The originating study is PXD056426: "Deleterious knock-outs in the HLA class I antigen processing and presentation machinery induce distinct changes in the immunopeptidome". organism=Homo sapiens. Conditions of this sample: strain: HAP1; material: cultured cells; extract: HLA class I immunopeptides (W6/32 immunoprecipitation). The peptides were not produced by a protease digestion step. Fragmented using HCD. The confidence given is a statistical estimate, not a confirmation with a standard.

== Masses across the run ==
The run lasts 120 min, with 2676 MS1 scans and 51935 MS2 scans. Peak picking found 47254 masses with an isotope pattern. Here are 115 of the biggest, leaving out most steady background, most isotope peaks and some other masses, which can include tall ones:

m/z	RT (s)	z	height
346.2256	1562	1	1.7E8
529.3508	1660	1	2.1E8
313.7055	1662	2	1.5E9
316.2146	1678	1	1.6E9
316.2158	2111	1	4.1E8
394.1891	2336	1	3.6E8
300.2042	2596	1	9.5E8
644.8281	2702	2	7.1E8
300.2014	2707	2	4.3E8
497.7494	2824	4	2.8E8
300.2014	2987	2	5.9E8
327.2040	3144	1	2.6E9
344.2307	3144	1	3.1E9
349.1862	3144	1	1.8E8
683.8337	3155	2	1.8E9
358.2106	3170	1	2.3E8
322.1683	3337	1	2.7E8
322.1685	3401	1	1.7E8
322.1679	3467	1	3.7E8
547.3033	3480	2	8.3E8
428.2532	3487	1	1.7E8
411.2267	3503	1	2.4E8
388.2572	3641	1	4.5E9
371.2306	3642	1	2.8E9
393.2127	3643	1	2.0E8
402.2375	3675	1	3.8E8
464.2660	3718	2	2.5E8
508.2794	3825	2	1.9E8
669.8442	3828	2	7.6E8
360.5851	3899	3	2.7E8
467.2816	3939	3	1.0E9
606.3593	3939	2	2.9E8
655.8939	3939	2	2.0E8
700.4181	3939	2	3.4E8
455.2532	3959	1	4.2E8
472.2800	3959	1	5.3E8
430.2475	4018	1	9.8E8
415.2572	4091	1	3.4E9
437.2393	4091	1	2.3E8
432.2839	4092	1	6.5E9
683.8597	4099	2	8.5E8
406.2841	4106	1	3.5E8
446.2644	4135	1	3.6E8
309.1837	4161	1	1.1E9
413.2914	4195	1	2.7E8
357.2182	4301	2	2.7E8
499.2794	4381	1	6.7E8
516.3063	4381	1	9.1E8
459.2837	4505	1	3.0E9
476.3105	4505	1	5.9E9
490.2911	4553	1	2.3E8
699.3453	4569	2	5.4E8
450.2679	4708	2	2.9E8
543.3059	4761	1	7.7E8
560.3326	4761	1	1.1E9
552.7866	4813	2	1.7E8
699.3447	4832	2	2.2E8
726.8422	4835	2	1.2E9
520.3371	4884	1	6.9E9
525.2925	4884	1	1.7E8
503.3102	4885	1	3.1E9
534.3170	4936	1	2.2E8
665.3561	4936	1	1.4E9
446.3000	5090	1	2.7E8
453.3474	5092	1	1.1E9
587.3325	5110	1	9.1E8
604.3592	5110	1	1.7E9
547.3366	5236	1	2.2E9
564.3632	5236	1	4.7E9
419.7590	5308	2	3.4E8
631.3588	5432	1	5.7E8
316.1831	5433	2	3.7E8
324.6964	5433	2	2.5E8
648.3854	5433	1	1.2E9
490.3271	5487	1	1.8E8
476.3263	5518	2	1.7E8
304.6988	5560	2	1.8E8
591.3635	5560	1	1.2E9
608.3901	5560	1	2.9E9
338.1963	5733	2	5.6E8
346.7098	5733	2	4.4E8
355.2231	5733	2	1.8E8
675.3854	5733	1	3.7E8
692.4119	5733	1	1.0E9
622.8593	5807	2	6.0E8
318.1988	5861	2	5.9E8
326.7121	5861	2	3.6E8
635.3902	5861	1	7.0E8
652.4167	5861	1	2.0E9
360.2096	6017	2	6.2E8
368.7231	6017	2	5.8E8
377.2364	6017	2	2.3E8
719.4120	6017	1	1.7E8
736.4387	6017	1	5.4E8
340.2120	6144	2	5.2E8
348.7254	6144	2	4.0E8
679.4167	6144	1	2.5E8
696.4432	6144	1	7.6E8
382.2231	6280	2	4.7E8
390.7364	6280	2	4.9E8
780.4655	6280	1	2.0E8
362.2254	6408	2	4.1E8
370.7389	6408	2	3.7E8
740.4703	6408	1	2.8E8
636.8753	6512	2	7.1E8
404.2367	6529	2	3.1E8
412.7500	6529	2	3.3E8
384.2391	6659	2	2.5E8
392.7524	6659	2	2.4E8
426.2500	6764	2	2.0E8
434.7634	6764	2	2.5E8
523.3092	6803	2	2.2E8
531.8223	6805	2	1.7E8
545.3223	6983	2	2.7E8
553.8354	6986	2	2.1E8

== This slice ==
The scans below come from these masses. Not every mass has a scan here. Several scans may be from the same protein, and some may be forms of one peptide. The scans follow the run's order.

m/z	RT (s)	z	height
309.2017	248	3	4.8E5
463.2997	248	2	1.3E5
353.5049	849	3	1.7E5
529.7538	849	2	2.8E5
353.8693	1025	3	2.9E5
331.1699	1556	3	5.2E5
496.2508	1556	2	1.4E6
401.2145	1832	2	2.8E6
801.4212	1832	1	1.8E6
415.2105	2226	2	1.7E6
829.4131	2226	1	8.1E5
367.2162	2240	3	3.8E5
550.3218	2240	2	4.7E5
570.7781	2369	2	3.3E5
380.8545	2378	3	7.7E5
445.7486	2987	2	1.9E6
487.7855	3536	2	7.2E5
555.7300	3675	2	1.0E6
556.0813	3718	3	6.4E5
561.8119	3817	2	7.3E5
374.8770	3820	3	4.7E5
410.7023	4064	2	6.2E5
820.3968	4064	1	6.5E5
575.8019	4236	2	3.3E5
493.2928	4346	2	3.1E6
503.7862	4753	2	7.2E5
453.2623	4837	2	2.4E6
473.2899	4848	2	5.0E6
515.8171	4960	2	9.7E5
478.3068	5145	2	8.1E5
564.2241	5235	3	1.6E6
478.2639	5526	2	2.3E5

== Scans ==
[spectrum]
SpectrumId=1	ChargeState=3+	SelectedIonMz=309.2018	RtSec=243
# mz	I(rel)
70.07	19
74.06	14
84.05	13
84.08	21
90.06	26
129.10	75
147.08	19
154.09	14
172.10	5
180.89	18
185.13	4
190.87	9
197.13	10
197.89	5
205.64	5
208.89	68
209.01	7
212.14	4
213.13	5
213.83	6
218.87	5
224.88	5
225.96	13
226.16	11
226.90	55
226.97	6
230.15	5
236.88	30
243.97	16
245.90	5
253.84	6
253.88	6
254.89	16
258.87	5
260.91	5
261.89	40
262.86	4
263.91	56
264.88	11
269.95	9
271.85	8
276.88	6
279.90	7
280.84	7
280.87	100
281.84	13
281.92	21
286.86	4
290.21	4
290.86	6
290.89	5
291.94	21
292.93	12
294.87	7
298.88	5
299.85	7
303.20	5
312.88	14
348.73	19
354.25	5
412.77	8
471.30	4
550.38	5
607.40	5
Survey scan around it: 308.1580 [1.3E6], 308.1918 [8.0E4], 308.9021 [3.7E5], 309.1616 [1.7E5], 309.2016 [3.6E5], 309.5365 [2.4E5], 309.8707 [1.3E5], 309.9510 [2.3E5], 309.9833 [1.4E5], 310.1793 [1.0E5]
Putative peptide: TKPKKPVGA - 90%
Protein: Histone H1.2 (H1-2, P16403)
Assignments: {"70.07": "imm(P)", "74.06": "a1", "84.08": "imm(K-NH3)", "90.06": "y1", "147.08": "y2", "212.14": "b2-H2O", "213.13": "b2-NH3", "230.15": "b2", "303.20": "p-H2O 3+", "348.73": "y7 2+", "412.77": "y8 2+", "471.30": "y5"}

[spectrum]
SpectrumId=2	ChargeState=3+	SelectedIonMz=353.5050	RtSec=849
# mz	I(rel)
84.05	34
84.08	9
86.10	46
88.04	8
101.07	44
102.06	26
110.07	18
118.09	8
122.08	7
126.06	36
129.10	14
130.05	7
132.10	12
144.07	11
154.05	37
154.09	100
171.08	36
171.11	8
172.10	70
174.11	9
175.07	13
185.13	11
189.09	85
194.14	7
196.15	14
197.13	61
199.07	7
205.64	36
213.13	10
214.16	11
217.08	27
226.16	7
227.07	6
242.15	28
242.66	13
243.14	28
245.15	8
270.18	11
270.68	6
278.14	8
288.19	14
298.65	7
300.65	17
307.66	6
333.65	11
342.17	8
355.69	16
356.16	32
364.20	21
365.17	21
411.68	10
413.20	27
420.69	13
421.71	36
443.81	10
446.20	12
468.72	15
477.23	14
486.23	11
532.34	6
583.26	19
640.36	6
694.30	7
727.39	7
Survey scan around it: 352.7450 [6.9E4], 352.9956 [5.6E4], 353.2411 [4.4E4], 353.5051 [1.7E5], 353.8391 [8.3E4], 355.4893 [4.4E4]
Putative peptide: SEDSSRHQL - 99%
Protein: Protein Mis18-alpha (MIS18A, Q9NYP9)
Assignments: {"84.05": "imm(E-H2O)", "86.10": "imm(L/I)", "88.04": "imm(D)", "101.07": "imm(Q)", "102.06": "imm(E)", "110.07": "imm(H)", "132.10": "y1", "189.09": "a2", "199.07": "b2-H2O", "217.08": "b2", "242.15": "y2-H2O", "243.14": "y2-NH3", "355.69": "y6-NH3 2+", "364.20": "y6 2+", "413.20": "y7-NH3 2+", "421.71": "y7 2+", "446.20": "int(DSSR)", "477.23": "y8-H2O 2+", "486.23": "y8 2+", "640.36": "y5", "727.39": "y6"}

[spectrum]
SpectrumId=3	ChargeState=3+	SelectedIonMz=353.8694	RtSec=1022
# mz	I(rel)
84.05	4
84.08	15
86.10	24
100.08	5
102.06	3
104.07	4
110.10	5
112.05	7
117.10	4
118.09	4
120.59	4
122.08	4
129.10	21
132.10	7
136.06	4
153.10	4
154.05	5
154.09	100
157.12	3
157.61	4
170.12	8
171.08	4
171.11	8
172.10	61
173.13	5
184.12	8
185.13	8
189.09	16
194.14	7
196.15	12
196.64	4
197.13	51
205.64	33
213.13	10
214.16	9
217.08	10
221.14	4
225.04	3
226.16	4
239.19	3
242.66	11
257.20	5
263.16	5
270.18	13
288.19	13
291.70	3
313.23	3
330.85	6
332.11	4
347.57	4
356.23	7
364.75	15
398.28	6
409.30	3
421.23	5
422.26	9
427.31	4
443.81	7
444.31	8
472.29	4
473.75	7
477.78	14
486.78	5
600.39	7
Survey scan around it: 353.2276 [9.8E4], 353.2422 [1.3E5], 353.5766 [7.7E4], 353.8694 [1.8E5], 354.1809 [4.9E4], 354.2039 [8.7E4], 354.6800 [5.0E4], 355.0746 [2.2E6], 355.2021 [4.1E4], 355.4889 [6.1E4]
Putative peptide: SEDKKRPSL - 99%
Protein: Transforming growth factor beta-1-induced transcript 1 protein (TGFB1I1, O43294)
Assignments: {"84.05": "imm(E-H2O)", "84.08": "imm(K-NH3)", "86.10": "imm(L/I)", "102.06": "imm(E)", "132.10": "y1", "189.09": "a2", "217.08": "b2", "332.11": "b3", "356.23": "y6-NH3 2+", "364.75": "y6 2+", "421.23": "b7 2+", "422.26": "y7 2+", "472.29": "y4", "477.78": "y8-H2O 2+", "486.78": "y8 2+", "600.39": "y5"}

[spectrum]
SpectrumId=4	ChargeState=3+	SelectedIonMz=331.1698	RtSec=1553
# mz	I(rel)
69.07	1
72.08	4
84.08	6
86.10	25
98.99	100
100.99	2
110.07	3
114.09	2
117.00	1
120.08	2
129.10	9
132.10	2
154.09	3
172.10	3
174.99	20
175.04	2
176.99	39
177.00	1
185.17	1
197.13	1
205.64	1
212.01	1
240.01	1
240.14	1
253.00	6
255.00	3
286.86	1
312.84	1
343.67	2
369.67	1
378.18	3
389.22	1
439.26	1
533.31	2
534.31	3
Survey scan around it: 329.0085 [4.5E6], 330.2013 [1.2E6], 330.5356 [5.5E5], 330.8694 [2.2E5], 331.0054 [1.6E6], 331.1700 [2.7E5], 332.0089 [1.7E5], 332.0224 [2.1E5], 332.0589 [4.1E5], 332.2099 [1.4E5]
Putative peptide: KEFSGHSSL - 90%
Protein: Zinc finger protein 766 (ZNF766, Q5HY98)
Assignments: {"84.08": "imm(K-NH3)", "86.10": "imm(L/I)", "110.07": "imm(H)", "114.09": "y1-H2O", "120.08": "imm(F)", "132.10": "y1", "240.14": "b2-H2O", "343.67": "b6 2+", "378.18": "b7-H2O 2+"}

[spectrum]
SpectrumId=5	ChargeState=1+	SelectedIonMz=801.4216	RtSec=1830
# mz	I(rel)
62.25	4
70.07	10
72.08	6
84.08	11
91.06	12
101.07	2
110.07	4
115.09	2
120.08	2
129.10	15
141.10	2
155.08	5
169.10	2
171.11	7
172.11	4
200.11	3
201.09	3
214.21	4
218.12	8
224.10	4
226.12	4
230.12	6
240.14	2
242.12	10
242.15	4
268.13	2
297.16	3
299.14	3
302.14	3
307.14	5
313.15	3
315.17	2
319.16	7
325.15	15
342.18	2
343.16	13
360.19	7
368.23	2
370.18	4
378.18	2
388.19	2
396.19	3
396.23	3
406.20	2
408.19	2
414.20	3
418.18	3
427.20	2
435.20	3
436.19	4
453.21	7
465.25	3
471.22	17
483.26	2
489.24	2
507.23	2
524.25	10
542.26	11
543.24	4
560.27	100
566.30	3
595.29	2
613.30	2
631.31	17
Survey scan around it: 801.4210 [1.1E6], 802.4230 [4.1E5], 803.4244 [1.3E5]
Putative peptide: VAAPGSTQA - 99%
Protein: Cation-independent mannose-6-phosphate receptor (IGF2R, P11717)
Assignments: {"70.07": "imm(P)", "72.08": "imm(V)", "101.07": "imm(Q)", "141.10": "int(AP-CO)", "155.08": "int(PG)", "169.10": "int(AP)", "171.11": "b2", "200.11": "y2-H2O", "218.12": "y2", "224.10": "int(PGS-H2O)", "226.12": "int(APG)", "230.12": "int(TQ)", "240.14": "int(AAP)", "242.12": "int(PGS)", "242.15": "b3", "297.16": "int(AAPG)", "313.15": "int(APGS)", "319.16": "y3", "343.16": "int(PGST)", "368.23": "a5", "388.19": "y4-H2O", "396.23": "b5", "406.20": "y4", "465.25": "b6-H2O", "471.22": "int(PGSTQ)", "483.26": "b6", "542.26": "y6-H2O", "543.24": "y6-NH3", "560.27": "y6", "566.30": "b7-H2O", "613.30": "y7-H2O", "631.31": "y7"}

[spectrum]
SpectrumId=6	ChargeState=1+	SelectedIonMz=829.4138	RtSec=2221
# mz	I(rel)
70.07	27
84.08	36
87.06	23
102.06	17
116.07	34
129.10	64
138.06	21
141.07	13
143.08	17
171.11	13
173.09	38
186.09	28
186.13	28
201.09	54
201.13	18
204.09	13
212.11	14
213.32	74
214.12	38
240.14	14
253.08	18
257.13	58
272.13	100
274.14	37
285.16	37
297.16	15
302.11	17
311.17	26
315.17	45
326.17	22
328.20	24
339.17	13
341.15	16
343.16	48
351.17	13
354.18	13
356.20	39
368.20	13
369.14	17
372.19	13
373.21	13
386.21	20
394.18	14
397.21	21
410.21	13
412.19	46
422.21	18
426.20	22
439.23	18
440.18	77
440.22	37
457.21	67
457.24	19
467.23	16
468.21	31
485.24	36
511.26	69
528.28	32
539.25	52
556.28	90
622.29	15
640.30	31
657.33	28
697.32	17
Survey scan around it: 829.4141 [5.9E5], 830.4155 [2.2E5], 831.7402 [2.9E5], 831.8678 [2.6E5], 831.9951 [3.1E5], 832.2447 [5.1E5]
Putative peptide: AEAANVTGP - 99%
Protein: Y-box-binding protein 3 (YBX3, P16989) (or a close relative)
Assignments: {"70.07": "imm(P)", "87.06": "imm(N)", "102.06": "imm(E)", "116.07": "y1", "173.09": "y2", "201.09": "b2", "257.13": "int(AAN)", "272.13": "b3", "274.14": "y3", "285.16": "int(ANV)", "315.17": "a4", "343.16": "b4", "356.20": "int(AANV)", "372.19": "int(NVTG)", "373.21": "y4", "386.21": "int(ANVT)", "440.18": "b5-NH3", "457.21": "b5", "528.28": "a6", "539.25": "b6-NH3", "556.28": "b6", "640.30": "b7-NH3", "657.33": "b7", "697.32": "b8-NH3"}

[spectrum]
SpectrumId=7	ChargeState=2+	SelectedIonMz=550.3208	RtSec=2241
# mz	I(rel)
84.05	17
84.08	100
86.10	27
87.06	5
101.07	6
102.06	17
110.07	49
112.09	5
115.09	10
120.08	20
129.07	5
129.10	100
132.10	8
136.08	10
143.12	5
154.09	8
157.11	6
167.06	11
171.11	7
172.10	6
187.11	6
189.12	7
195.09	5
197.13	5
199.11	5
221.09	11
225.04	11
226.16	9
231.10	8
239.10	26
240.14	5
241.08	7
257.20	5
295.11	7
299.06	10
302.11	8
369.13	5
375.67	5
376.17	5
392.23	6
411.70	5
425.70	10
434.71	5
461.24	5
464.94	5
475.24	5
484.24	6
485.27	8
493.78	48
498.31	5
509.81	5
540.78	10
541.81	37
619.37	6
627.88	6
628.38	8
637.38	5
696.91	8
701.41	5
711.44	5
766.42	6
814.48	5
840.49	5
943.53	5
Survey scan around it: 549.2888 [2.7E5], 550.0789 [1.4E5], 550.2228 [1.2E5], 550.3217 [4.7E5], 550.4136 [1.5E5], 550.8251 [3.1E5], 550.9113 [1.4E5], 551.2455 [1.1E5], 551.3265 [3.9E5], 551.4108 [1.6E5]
Putative peptide: REIVREQGL - 90%
Protein: Tricarboxylate transport protein, mitochondrial (SLC25A1, P53007)
Assignments: {"84.05": "imm(E-H2O)", "86.10": "imm(L/I)", "101.07": "imm(Q)", "102.06": "imm(E)", "112.09": "imm(R-NH3)", "132.10": "y1", "171.11": "y2-H2O", "189.12": "y2", "392.23": "b6 2+", "498.31": "b4", "541.81": "p-NH3 2+", "637.38": "b5-NH3", "766.42": "b6-NH3", "814.48": "y7", "943.53": "y8"}

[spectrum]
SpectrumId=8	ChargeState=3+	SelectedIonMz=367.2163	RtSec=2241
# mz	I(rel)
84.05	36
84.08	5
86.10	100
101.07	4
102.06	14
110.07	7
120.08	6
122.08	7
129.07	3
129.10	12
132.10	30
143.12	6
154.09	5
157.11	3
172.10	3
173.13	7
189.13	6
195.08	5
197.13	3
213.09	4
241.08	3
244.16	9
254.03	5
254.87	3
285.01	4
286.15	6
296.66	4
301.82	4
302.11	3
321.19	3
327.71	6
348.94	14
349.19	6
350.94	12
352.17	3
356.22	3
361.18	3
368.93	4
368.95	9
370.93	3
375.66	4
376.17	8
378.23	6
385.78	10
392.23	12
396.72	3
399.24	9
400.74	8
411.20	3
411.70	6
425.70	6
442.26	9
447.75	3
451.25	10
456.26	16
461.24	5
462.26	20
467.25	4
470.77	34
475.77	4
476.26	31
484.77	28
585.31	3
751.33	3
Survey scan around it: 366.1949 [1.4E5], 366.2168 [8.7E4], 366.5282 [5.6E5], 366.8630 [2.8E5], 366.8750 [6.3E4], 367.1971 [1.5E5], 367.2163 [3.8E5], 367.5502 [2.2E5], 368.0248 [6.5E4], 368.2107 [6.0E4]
Same neutral mass as scan 7, at another charge and at about the same time. Shared peaks include that scan's b6 2+, y1 and y2.
Putative peptide: REIVREQGL - 99%
Protein: Tricarboxylate transport protein, mitochondrial (SLC25A1, P53007)
Assignments: {"84.05": "imm(E-H2O)", "86.10": "imm(L/I)", "101.07": "imm(Q)", "102.06": "imm(E)", "132.10": "y1", "189.13": "y2", "286.15": "b2", "327.71": "b5 2+", "392.23": "b6 2+", "399.24": "b3", "447.75": "b7-NH3 2+", "456.26": "b7 2+", "475.77": "b8-H2O 2+", "476.26": "b8-NH3 2+", "484.77": "b8 2+", "585.31": "y5-NH3"}

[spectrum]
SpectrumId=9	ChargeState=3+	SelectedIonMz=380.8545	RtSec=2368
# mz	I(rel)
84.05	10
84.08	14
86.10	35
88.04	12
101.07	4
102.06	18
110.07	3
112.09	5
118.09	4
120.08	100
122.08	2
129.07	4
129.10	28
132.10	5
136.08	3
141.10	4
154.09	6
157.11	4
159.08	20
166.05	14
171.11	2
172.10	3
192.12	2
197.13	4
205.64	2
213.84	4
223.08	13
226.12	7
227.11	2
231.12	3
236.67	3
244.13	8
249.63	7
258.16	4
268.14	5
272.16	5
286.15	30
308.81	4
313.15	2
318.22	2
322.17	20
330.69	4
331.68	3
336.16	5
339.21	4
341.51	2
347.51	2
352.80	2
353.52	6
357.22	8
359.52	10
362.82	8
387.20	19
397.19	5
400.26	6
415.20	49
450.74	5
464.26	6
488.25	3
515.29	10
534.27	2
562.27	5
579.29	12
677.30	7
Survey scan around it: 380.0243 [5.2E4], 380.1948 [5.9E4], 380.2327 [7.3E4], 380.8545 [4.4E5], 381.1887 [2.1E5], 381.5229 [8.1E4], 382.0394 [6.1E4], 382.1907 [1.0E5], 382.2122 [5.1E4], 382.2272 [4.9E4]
Putative peptide: REEFDKIGM(ox) - 99%
Protein: Cleavage and polyadenylation specificity factor subunit 5 (NUDT21, O43809)
Assignments: {"84.05": "imm(E-H2O)", "84.08": "imm(K-NH3)", "86.10": "imm(L/I)", "88.04": "imm(D)", "102.06": "imm(E)", "112.09": "imm(R-NH3)", "120.08": "imm(F)", "159.08": "y2-CH4SO", "166.05": "y1", "171.11": "int(IG)", "223.08": "y2", "244.13": "int(DK)", "258.16": "a2", "268.14": "b2-H2O", "272.16": "y3-CH4SO", "286.15": "b2", "336.16": "y3", "357.22": "int(DKI)", "359.52": "p-CH4SO 3+", "387.20": "a3", "397.19": "b3-H2O", "400.26": "y4-CH4SO", "415.20": "b3", "450.74": "b7-H2O 2+", "464.26": "y4", "488.25": "b8 2+", "515.29": "y5-CH4SO", "534.27": "a4", "562.27": "b4", "579.29": "y5", "677.30": "b5"}

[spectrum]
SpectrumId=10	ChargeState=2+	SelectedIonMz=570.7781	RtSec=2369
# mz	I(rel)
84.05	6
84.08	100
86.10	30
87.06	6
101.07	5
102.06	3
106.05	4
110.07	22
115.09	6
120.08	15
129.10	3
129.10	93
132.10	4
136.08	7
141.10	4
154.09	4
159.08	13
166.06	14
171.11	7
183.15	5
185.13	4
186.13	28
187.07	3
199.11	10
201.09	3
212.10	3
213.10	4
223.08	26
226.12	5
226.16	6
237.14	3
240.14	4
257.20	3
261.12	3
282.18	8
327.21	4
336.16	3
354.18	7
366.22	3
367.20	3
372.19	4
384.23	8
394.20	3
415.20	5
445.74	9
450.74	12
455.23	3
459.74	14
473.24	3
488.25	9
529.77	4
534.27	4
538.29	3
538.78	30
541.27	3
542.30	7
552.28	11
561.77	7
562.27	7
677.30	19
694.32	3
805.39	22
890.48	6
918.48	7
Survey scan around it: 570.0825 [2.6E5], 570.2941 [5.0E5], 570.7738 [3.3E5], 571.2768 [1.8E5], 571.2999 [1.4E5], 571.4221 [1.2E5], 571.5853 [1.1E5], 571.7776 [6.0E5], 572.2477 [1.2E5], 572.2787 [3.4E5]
Same neutral mass as scan 9, at another charge and at about the same time. The peaks in common include that scan's b3, b4, b5, b8 2+, y1, y2 and y3.
Putative peptide: REEFDKIGM(ox) - 99%
Protein: Cleavage and polyadenylation specificity factor subunit 5 (NUDT21, O43809)
Assignments: {"84.05": "imm(E-H2O)", "84.08": "imm(K-NH3)", "86.10": "imm(L/I)", "102.06": "imm(E)", "120.08": "imm(F)", "159.08": "y2-CH4SO", "166.06": "y1", "223.08": "y2", "336.16": "y3", "394.20": "b6-H2O 2+", "415.20": "b3", "450.74": "b7-H2O 2+", "459.74": "b7 2+", "488.25": "b8 2+", "534.27": "a4", "538.78": "p-CH4SO 2+", "561.77": "p-H2O 2+", "562.27": "b4", "677.30": "b5", "805.39": "b6", "890.48": "a7", "918.48": "b7"}

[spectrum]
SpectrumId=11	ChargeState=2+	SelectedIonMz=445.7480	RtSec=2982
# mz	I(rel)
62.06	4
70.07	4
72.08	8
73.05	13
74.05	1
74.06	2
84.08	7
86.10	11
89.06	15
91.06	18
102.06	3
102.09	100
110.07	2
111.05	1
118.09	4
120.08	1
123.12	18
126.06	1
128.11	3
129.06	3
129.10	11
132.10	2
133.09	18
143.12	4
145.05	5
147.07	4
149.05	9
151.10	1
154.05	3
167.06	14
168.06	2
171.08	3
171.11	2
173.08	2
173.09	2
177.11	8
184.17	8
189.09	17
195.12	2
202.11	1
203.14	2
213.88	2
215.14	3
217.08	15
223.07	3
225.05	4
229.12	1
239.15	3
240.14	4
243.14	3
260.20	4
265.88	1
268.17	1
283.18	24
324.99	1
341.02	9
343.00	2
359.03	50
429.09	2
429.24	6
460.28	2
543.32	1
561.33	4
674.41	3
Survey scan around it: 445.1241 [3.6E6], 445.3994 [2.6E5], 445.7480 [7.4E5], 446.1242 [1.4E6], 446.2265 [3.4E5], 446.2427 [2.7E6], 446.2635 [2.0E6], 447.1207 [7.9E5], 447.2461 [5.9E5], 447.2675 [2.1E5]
Putative peptide: SELTAEKL - 80%; else TDITEAIK - 5%
Protein: T-complex protein 1 subunit epsilon (CCT5, P48643), if the peptide is right
Assignments (top candidate): {"74.06": "imm(T)", "84.08": "imm(K-NH3)", "86.10": "imm(L/I)", "102.06": "imm(E)", "132.10": "y1", "189.09": "a2", "217.08": "b2", "260.20": "y2", "460.28": "y4", "543.32": "y5-H2O", "561.33": "y5", "674.41": "y6"}

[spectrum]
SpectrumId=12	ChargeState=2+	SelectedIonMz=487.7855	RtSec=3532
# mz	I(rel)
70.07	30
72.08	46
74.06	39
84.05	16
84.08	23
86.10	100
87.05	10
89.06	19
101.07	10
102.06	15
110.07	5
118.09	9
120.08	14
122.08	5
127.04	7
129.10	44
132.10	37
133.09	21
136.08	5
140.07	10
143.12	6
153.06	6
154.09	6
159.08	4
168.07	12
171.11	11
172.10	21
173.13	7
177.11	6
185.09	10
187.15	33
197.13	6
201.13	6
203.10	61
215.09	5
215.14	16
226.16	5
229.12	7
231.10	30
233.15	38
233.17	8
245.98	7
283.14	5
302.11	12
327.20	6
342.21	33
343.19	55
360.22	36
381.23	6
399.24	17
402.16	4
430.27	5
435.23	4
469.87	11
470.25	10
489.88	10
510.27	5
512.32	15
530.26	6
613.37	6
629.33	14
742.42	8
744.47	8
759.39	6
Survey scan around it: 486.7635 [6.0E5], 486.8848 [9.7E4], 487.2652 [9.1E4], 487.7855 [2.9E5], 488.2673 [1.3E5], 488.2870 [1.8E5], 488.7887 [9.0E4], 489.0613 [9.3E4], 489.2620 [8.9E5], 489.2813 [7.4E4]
Putative peptide: TEGNKVITL - 98%
Protein: Intermembrane lipid transfer protein VPS13C (VPS13C, Q709C8)
Assignments: {"72.08": "imm(V)", "74.06": "a1", "84.05": "imm(E-H2O)", "84.08": "imm(K-NH3)", "86.10": "imm(L/I)", "102.06": "imm(E)", "132.10": "y1", "203.10": "a2", "215.14": "y2-H2O", "231.10": "b2", "233.15": "y2", "399.24": "int(GNKV)", "402.16": "b4", "530.26": "b5", "629.33": "b6", "742.42": "b7", "744.47": "y7"}

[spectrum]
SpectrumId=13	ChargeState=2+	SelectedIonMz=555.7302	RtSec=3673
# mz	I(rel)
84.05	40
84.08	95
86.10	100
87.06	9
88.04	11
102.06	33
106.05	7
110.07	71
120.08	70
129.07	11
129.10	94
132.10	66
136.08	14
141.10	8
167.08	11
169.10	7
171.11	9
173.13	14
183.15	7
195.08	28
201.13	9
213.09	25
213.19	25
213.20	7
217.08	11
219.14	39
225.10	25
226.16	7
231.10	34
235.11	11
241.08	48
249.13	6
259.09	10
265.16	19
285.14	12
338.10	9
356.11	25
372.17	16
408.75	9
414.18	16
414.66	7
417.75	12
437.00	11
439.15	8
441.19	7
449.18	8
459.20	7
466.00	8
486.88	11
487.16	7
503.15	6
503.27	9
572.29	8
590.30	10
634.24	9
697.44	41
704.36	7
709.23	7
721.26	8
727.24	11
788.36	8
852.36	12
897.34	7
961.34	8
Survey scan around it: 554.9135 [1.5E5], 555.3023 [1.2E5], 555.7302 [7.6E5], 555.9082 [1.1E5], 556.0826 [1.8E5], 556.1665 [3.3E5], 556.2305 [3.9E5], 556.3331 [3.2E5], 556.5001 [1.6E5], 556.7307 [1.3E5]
Putative peptide: EEDM(ox)SHFSL - 99%
Protein: Polycomb group RING finger protein 6 (PCGF6, Q9BYE7)
Assignments: {"84.05": "imm(E-H2O)", "86.10": "imm(L/I)", "88.04": "imm(D)", "102.06": "a1", "110.07": "imm(H)", "120.08": "imm(F)", "132.10": "y1", "201.13": "y2-H2O", "219.14": "y2", "225.10": "int(SH)", "231.10": "a2", "235.11": "int(FS)", "241.08": "b2-H2O", "259.09": "b2", "285.14": "int(HF)", "356.11": "b3-H2O", "372.17": "int(SHF)", "459.20": "int(SHFS)", "487.16": "int(DM(ox)SH)", "503.15": "b4-H2O", "503.27": "y4", "572.29": "y5-H2O", "590.30": "y5", "727.24": "b6-H2O", "788.36": "y7-CH4SO", "852.36": "y7", "961.34": "b8-H2O"}

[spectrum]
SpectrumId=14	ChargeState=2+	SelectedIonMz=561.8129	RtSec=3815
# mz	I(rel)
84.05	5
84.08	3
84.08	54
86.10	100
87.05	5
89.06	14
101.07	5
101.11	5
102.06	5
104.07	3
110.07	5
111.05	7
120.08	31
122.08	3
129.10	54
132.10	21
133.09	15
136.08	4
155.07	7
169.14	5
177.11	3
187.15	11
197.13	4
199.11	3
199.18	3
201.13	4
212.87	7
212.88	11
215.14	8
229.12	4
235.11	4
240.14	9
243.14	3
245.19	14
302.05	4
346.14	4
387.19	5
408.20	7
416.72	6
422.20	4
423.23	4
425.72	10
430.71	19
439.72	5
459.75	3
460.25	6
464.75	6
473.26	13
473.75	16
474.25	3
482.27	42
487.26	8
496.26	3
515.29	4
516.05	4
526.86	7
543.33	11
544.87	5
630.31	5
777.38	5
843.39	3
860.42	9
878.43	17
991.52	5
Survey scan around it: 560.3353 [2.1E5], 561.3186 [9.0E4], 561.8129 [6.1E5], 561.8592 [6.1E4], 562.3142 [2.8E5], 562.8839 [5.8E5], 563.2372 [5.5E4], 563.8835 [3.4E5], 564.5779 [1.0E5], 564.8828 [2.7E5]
Putative peptide: KEEKDFTIL - 99%
Protein: Outer dense fiber protein 2 (ODF2, Q5BJF6)
Assignments: {"84.05": "imm(E-H2O)", "84.08": "imm(K-NH3)", "86.10": "imm(L/I)", "101.11": "a1", "102.06": "imm(E)", "120.08": "imm(F)", "132.10": "y1", "240.14": "b2-H2O", "245.19": "y2", "387.19": "b3", "430.71": "b7-H2O 2+", "439.72": "b7 2+", "487.26": "b8-H2O 2+", "496.26": "b8 2+", "515.29": "b4", "630.31": "b5", "777.38": "b6", "860.42": "b7-H2O", "878.43": "b7", "991.52": "b8"}

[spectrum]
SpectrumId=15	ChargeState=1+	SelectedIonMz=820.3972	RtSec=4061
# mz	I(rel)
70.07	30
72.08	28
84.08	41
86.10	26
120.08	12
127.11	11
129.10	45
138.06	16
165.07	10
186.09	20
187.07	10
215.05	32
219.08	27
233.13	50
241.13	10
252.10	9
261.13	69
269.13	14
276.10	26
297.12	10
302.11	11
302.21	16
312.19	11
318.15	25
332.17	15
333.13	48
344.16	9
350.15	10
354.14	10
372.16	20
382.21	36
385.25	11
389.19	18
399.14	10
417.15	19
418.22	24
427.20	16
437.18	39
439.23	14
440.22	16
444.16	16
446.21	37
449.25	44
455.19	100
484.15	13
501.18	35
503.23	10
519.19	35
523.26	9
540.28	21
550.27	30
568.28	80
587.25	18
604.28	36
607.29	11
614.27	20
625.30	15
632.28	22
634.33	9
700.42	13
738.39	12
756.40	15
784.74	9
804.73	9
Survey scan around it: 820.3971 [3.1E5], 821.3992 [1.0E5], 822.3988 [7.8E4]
Putative peptide: GEGGAM(ox)LGL - 99%
Protein: 26S proteasome non-ATPase regulatory subunit 4 (PSMD4, P55036)
Assignments: {"86.10": "imm(L/I)", "187.07": "b2", "302.21": "y3", "344.16": "a5", "354.14": "b5-H2O", "372.16": "b5", "385.25": "y4-CH4SO", "449.25": "y4", "455.19": "b6-CH4SO", "501.18": "b6-H2O", "519.19": "b6", "568.28": "b7-CH4SO", "604.28": "a7", "614.27": "b7-H2O", "625.30": "b8-CH4SO", "632.28": "b7", "634.33": "y7", "756.40": "p-CH4SO"}

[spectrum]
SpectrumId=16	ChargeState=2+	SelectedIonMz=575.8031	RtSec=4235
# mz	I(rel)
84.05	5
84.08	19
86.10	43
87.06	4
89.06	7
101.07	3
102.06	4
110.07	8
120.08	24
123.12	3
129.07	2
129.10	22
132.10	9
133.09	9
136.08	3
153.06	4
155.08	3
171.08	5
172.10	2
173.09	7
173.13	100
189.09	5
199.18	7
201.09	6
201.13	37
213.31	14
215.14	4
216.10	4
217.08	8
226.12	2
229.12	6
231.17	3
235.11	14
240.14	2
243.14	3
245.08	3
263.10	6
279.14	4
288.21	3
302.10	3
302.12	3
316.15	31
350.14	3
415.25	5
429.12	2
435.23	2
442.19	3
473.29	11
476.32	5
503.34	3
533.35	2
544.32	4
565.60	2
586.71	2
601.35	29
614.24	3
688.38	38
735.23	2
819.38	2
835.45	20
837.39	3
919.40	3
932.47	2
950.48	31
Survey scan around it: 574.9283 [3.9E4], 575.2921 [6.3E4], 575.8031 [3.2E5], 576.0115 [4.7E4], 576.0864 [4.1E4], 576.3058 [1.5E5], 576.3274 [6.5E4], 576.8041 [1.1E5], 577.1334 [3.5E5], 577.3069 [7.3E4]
Putative peptide: SLDFSGAGQRL - 99%
Protein: Neuropeptide W (NPW, Q8N729)
Assignments: {"84.05": "imm(Q-NH3)", "86.10": "imm(L/I)", "101.07": "imm(Q)", "120.08": "imm(F)", "129.07": "int(GA)", "132.10": "y1", "173.13": "a2", "201.13": "b2", "216.10": "int(SGA)", "229.12": "int(LD)", "235.11": "int(FS)", "263.10": "int(DF)", "288.21": "y2", "316.15": "b3", "350.14": "int(DFS)", "473.29": "y4", "544.32": "y5", "601.35": "y6", "688.38": "y7", "835.45": "y8", "932.47": "y9-H2O", "950.48": "y9"}

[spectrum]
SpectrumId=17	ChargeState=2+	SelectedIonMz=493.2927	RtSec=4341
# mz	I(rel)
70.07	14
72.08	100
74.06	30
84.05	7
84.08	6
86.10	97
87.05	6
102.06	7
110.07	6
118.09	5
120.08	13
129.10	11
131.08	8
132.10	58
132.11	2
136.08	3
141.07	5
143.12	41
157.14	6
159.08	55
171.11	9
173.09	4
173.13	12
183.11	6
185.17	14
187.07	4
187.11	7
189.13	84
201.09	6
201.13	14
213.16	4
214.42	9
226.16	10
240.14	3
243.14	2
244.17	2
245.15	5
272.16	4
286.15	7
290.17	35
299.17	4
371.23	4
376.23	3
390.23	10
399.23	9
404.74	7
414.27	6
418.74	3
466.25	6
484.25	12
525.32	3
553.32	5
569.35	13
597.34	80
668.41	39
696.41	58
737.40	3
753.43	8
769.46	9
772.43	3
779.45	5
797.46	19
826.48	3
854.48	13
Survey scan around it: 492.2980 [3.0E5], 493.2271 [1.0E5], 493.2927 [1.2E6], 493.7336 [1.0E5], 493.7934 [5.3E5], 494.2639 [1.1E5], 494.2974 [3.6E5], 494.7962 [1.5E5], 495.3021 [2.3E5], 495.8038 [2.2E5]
Putative peptide: REPTLVTGL - 99%
Protein: Probable E3 ubiquitin-protein ligase HERC1 (HERC1, Q15751)
Assignments: {"70.07": "imm(P)", "72.08": "imm(V)", "74.06": "imm(T)", "84.05": "imm(E-H2O)", "86.10": "imm(L/I)", "102.06": "imm(E)", "131.08": "int(TG-CO)", "132.10": "y1", "141.07": "int(TG-H2O)", "159.08": "int(TG)", "171.11": "y2-H2O", "173.13": "int(VT-CO)", "183.11": "int(VT-H2O)", "185.17": "int(LV-CO)", "189.13": "y2", "201.13": "int(VT)", "213.16": "int(LV)", "272.16": "y3-H2O", "286.15": "b2", "290.17": "y3", "299.17": "b5 2+", "371.23": "y4-H2O", "390.23": "b7-H2O 2+", "399.23": "b7 2+", "418.74": "b8-H2O 2+", "466.25": "b4-H2O", "484.25": "b4", "569.35": "a5", "597.34": "b5", "668.41": "a6", "696.41": "b6", "769.46": "a7", "779.45": "b7-H2O", "797.46": "b7", "826.48": "a8", "854.48": "b8"}

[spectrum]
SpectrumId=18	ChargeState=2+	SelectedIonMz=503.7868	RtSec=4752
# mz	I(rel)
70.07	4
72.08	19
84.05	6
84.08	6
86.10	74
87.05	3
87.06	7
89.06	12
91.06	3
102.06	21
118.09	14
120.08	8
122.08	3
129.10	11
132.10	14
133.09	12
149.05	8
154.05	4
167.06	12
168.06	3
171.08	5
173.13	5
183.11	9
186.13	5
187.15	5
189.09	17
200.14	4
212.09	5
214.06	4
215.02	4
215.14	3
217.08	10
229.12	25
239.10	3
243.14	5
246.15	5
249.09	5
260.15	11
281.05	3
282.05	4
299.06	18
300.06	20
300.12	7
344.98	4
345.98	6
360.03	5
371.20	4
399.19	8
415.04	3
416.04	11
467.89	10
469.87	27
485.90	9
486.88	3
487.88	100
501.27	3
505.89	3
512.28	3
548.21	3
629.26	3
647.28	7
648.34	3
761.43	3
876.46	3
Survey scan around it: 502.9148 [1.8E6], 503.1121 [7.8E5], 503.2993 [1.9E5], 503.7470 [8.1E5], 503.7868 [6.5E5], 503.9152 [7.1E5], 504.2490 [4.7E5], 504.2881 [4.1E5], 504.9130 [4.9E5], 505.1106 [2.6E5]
Putative peptide: SEGKVFINI - 65%; else KDSAVFLQV - 20%
Protein: PIH1 domain-containing protein 1 (PIH1D1, Q9NWS0), if the peptide is right
Assignments (top candidate): {"72.08": "imm(V)", "84.05": "imm(E-H2O)", "84.08": "imm(K-NH3)", "86.10": "imm(L/I)", "87.06": "imm(N)", "102.06": "imm(E)", "120.08": "imm(F)", "132.10": "y1", "189.09": "a2", "217.08": "b2", "229.12": "y2-NH3", "246.15": "y2", "501.27": "b5", "648.34": "b6", "761.43": "b7"}

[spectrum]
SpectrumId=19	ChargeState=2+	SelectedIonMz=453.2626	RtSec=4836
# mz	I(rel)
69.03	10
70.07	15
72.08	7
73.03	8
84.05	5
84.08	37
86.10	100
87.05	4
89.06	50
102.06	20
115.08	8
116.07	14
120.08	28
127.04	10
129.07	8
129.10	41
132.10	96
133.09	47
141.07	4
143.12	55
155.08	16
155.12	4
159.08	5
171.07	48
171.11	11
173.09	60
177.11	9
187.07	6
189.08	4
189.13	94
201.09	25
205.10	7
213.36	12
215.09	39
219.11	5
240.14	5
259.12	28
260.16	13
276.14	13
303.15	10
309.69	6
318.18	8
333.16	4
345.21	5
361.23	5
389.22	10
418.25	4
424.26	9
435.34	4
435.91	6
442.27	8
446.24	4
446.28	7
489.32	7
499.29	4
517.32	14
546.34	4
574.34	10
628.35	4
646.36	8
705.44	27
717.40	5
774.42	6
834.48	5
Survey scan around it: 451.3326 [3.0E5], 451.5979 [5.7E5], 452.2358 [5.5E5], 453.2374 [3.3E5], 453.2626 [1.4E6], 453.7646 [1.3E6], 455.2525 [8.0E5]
Putative peptide: AEKLGFAGL - 99%
Protein: T-complex protein 1 subunit epsilon (CCT5, P48643)
Assignments: {"84.05": "imm(E-H2O)", "84.08": "imm(K-NH3)", "86.10": "imm(L/I)", "102.06": "imm(E)", "120.08": "imm(F)", "129.07": "int(AG)", "132.10": "y1", "171.11": "y2-H2O", "173.09": "a2", "189.13": "y2", "201.09": "b2", "205.10": "int(GF)", "219.11": "int(FA)", "260.16": "y3", "276.14": "int(GFA)", "318.18": "int(LGF)", "333.16": "int(GFAG)", "389.22": "y4-H2O", "424.26": "b4-H2O", "442.27": "b4", "446.28": "int(KLGF)", "499.29": "b5", "628.35": "b6-H2O", "646.36": "b6", "705.44": "y7", "717.40": "b7", "774.42": "b8", "834.48": "y8"}

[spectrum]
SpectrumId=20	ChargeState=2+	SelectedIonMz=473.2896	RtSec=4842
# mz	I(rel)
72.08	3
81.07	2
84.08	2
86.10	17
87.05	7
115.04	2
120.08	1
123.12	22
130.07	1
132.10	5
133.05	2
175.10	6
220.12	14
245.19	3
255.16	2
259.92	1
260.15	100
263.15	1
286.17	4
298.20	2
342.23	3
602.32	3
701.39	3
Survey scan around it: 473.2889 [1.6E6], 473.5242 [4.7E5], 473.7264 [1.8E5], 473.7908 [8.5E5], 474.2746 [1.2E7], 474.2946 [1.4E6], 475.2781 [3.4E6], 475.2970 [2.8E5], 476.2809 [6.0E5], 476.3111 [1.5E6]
Putative peptide: KESSGLVLL - 90%
Protein: Mitochondrial mRNA pseudouridine synthase RPUSD3 (RPUSD3, Q6P087)
Assignments: {"72.08": "imm(V)", "84.08": "imm(K-NH3)", "86.10": "imm(L/I)", "132.10": "y1", "245.19": "y2", "602.32": "b6", "701.39": "b7"}

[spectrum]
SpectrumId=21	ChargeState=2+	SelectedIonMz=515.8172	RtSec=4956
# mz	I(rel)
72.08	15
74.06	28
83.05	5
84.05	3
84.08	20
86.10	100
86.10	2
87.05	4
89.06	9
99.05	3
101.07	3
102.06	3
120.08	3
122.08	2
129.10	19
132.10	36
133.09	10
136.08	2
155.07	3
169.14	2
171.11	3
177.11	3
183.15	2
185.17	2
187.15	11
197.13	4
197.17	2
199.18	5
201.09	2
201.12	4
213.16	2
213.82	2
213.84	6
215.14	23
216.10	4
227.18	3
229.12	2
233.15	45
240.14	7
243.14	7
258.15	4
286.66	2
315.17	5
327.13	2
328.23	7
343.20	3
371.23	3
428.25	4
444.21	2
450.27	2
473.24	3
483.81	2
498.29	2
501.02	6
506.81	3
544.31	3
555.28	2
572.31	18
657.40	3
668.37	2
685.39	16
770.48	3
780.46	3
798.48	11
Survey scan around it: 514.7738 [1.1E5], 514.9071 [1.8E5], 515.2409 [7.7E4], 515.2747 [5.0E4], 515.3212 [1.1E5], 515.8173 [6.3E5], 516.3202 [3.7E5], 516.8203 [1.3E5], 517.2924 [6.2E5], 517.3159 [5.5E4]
Putative peptide: KESQVLLTL - 99%
Protein: Dynactin subunit 4 (DCTN4, Q9UJW0)
Assignments: {"72.08": "imm(V)", "74.06": "imm(T)", "84.05": "imm(E-H2O)", "84.08": "imm(K-NH3)", "86.10": "imm(L/I)", "101.07": "imm(Q)", "102.06": "imm(E)", "132.10": "y1", "185.17": "int(VL-CO)", "199.18": "int(LL-CO)", "213.16": "int(VL)", "215.14": "y2-H2O", "216.10": "int(SQ)", "227.18": "int(LL)", "233.15": "y2", "240.14": "b2-H2O", "258.15": "b2", "286.66": "b5 2+", "315.17": "int(SQV)", "328.23": "y3-H2O", "343.20": "b6 2+", "428.25": "int(SQVL)", "444.21": "int(ESQV)", "450.27": "b8 2+", "473.24": "b4", "506.81": "p-H2O 2+", "544.31": "a5", "555.28": "b5-NH3", "572.31": "b5", "657.40": "a6", "668.37": "b6-NH3", "685.39": "b6", "770.48": "a7", "780.46": "b7-H2O", "798.48": "b7"}

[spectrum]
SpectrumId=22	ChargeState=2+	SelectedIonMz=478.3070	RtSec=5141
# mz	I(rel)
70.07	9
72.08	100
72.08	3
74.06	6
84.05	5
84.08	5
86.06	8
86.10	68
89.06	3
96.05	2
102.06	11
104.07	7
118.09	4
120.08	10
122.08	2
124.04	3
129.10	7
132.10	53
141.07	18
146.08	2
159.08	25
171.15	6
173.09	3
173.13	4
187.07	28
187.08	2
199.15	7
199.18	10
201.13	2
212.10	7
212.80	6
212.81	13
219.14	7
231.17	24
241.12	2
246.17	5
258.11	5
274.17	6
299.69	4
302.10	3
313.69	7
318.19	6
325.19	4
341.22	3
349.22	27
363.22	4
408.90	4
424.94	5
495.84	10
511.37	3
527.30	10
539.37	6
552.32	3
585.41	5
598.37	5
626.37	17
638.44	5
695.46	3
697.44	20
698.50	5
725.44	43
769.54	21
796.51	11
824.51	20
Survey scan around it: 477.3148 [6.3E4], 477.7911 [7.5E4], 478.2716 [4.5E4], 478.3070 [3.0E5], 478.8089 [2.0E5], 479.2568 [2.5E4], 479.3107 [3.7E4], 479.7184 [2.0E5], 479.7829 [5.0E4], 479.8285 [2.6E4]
Putative peptide: EGALVRVVL - 20%; else EGALVVRVL - 20%
Assignments (top candidate): {"72.08": "imm(V)", "84.05": "imm(E-H2O)", "86.10": "imm(L/I)", "102.06": "a1", "132.10": "y1", "159.08": "a2", "171.15": "int(VV-CO)", "187.07": "b2", "199.15": "int(VV)", "231.17": "y2", "258.11": "b3", "313.69": "b6 2+", "341.22": "int(GALV)", "363.22": "b7 2+", "585.41": "y5", "598.37": "a6", "626.37": "b6", "697.44": "a7", "698.50": "y6", "725.44": "b7", "769.54": "y7", "796.51": "a8", "824.51": "b8"}

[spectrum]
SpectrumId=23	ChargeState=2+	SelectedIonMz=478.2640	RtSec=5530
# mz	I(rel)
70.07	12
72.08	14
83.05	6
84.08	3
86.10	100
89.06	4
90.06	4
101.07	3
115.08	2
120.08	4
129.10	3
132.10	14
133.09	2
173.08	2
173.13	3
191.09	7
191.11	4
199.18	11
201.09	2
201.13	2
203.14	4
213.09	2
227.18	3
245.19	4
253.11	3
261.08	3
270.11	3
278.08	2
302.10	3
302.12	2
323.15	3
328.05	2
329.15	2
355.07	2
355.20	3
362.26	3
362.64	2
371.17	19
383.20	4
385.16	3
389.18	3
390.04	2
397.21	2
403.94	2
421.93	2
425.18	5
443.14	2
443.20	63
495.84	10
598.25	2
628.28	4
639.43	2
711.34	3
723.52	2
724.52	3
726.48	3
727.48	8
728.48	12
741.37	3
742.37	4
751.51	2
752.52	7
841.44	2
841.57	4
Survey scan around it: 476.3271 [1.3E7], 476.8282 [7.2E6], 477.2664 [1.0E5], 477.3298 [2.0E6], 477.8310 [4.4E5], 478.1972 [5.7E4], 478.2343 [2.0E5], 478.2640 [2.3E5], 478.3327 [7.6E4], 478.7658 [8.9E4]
Putative peptide: AEQPDGLIL - 99%
Protein: Carbamoyl-phosphate synthase [ammonia], mitochondrial (CPS1, P31327)
Assignments: {"70.07": "imm(P)", "86.10": "imm(L/I)", "101.07": "imm(Q)", "132.10": "y1", "201.09": "b2", "227.18": "y2-H2O", "245.19": "y2", "270.11": "int(PDG)", "329.15": "b3", "383.20": "int(PDGL)", "598.25": "b6", "711.34": "b7"}

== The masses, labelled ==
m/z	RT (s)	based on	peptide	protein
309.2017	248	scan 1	TKPKKPVGA	H1-2
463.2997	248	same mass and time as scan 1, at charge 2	TKPKKPVGA	H1-2
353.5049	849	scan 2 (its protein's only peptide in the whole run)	SEDSSRHQL	MIS18A (rests on one peptide)
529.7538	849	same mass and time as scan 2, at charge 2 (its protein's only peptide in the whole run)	SEDSSRHQL	MIS18A (rests on one peptide)
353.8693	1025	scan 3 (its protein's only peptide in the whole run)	SEDKKRPSL	TGFB1I1 (rests on one peptide)
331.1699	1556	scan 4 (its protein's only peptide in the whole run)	KEFSGHSSL	ZNF766 (rests on one peptide)
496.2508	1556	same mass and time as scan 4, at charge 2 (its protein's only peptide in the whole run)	KEFSGHSSL	ZNF766 (rests on one peptide)
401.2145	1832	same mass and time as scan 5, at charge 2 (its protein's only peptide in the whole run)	VAAPGSTQA	IGF2R (rests on one peptide)
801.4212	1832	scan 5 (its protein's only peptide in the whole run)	VAAPGSTQA	IGF2R (rests on one peptide)
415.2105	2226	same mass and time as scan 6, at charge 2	AEAANVTGP	YBX3 (or a close relative)
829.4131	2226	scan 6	AEAANVTGP	YBX3 (or a close relative)
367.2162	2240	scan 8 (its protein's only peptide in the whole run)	REIVREQGL	SLC25A1 (rests on one peptide)
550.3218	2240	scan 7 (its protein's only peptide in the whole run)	REIVREQGL	SLC25A1 (rests on one peptide)
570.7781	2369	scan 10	REEFDKIGM(ox)	NUDT21
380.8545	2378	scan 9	REEFDKIGM(ox)	NUDT21
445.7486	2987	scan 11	SELTAEKL (uncertain)	CCT5, if the peptide is right
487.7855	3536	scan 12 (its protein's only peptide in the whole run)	TEGNKVITL	VPS13C (rests on one peptide)
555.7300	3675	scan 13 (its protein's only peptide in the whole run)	EEDM(ox)SHFSL	PCGF6 (rests on one peptide)
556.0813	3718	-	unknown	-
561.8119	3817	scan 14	KEEKDFTIL	ODF2
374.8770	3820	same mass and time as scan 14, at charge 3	KEEKDFTIL	ODF2
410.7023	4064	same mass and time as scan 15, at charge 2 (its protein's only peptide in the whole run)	GEGGAM(ox)LGL	PSMD4 (rests on one peptide)
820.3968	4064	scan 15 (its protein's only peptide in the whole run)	GEGGAM(ox)LGL	PSMD4 (rests on one peptide)
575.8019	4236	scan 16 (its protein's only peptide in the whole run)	SLDFSGAGQRL	NPW (rests on one peptide)
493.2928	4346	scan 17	REPTLVTGL	HERC1
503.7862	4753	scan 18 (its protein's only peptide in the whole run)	SEGKVFINI (uncertain)	PIH1D1, if the peptide is right (rests on one peptide)
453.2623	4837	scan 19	AEKLGFAGL	CCT5
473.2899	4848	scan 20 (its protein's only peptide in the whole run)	KESSGLVLL	RPUSD3 (rests on one peptide)
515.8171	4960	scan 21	KESQVLLTL	DCTN4
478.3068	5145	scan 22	EGALVRVVL (only a guess)	-
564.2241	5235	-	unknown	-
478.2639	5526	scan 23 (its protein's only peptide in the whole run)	AEQPDGLIL	CPS1 (rests on one peptide)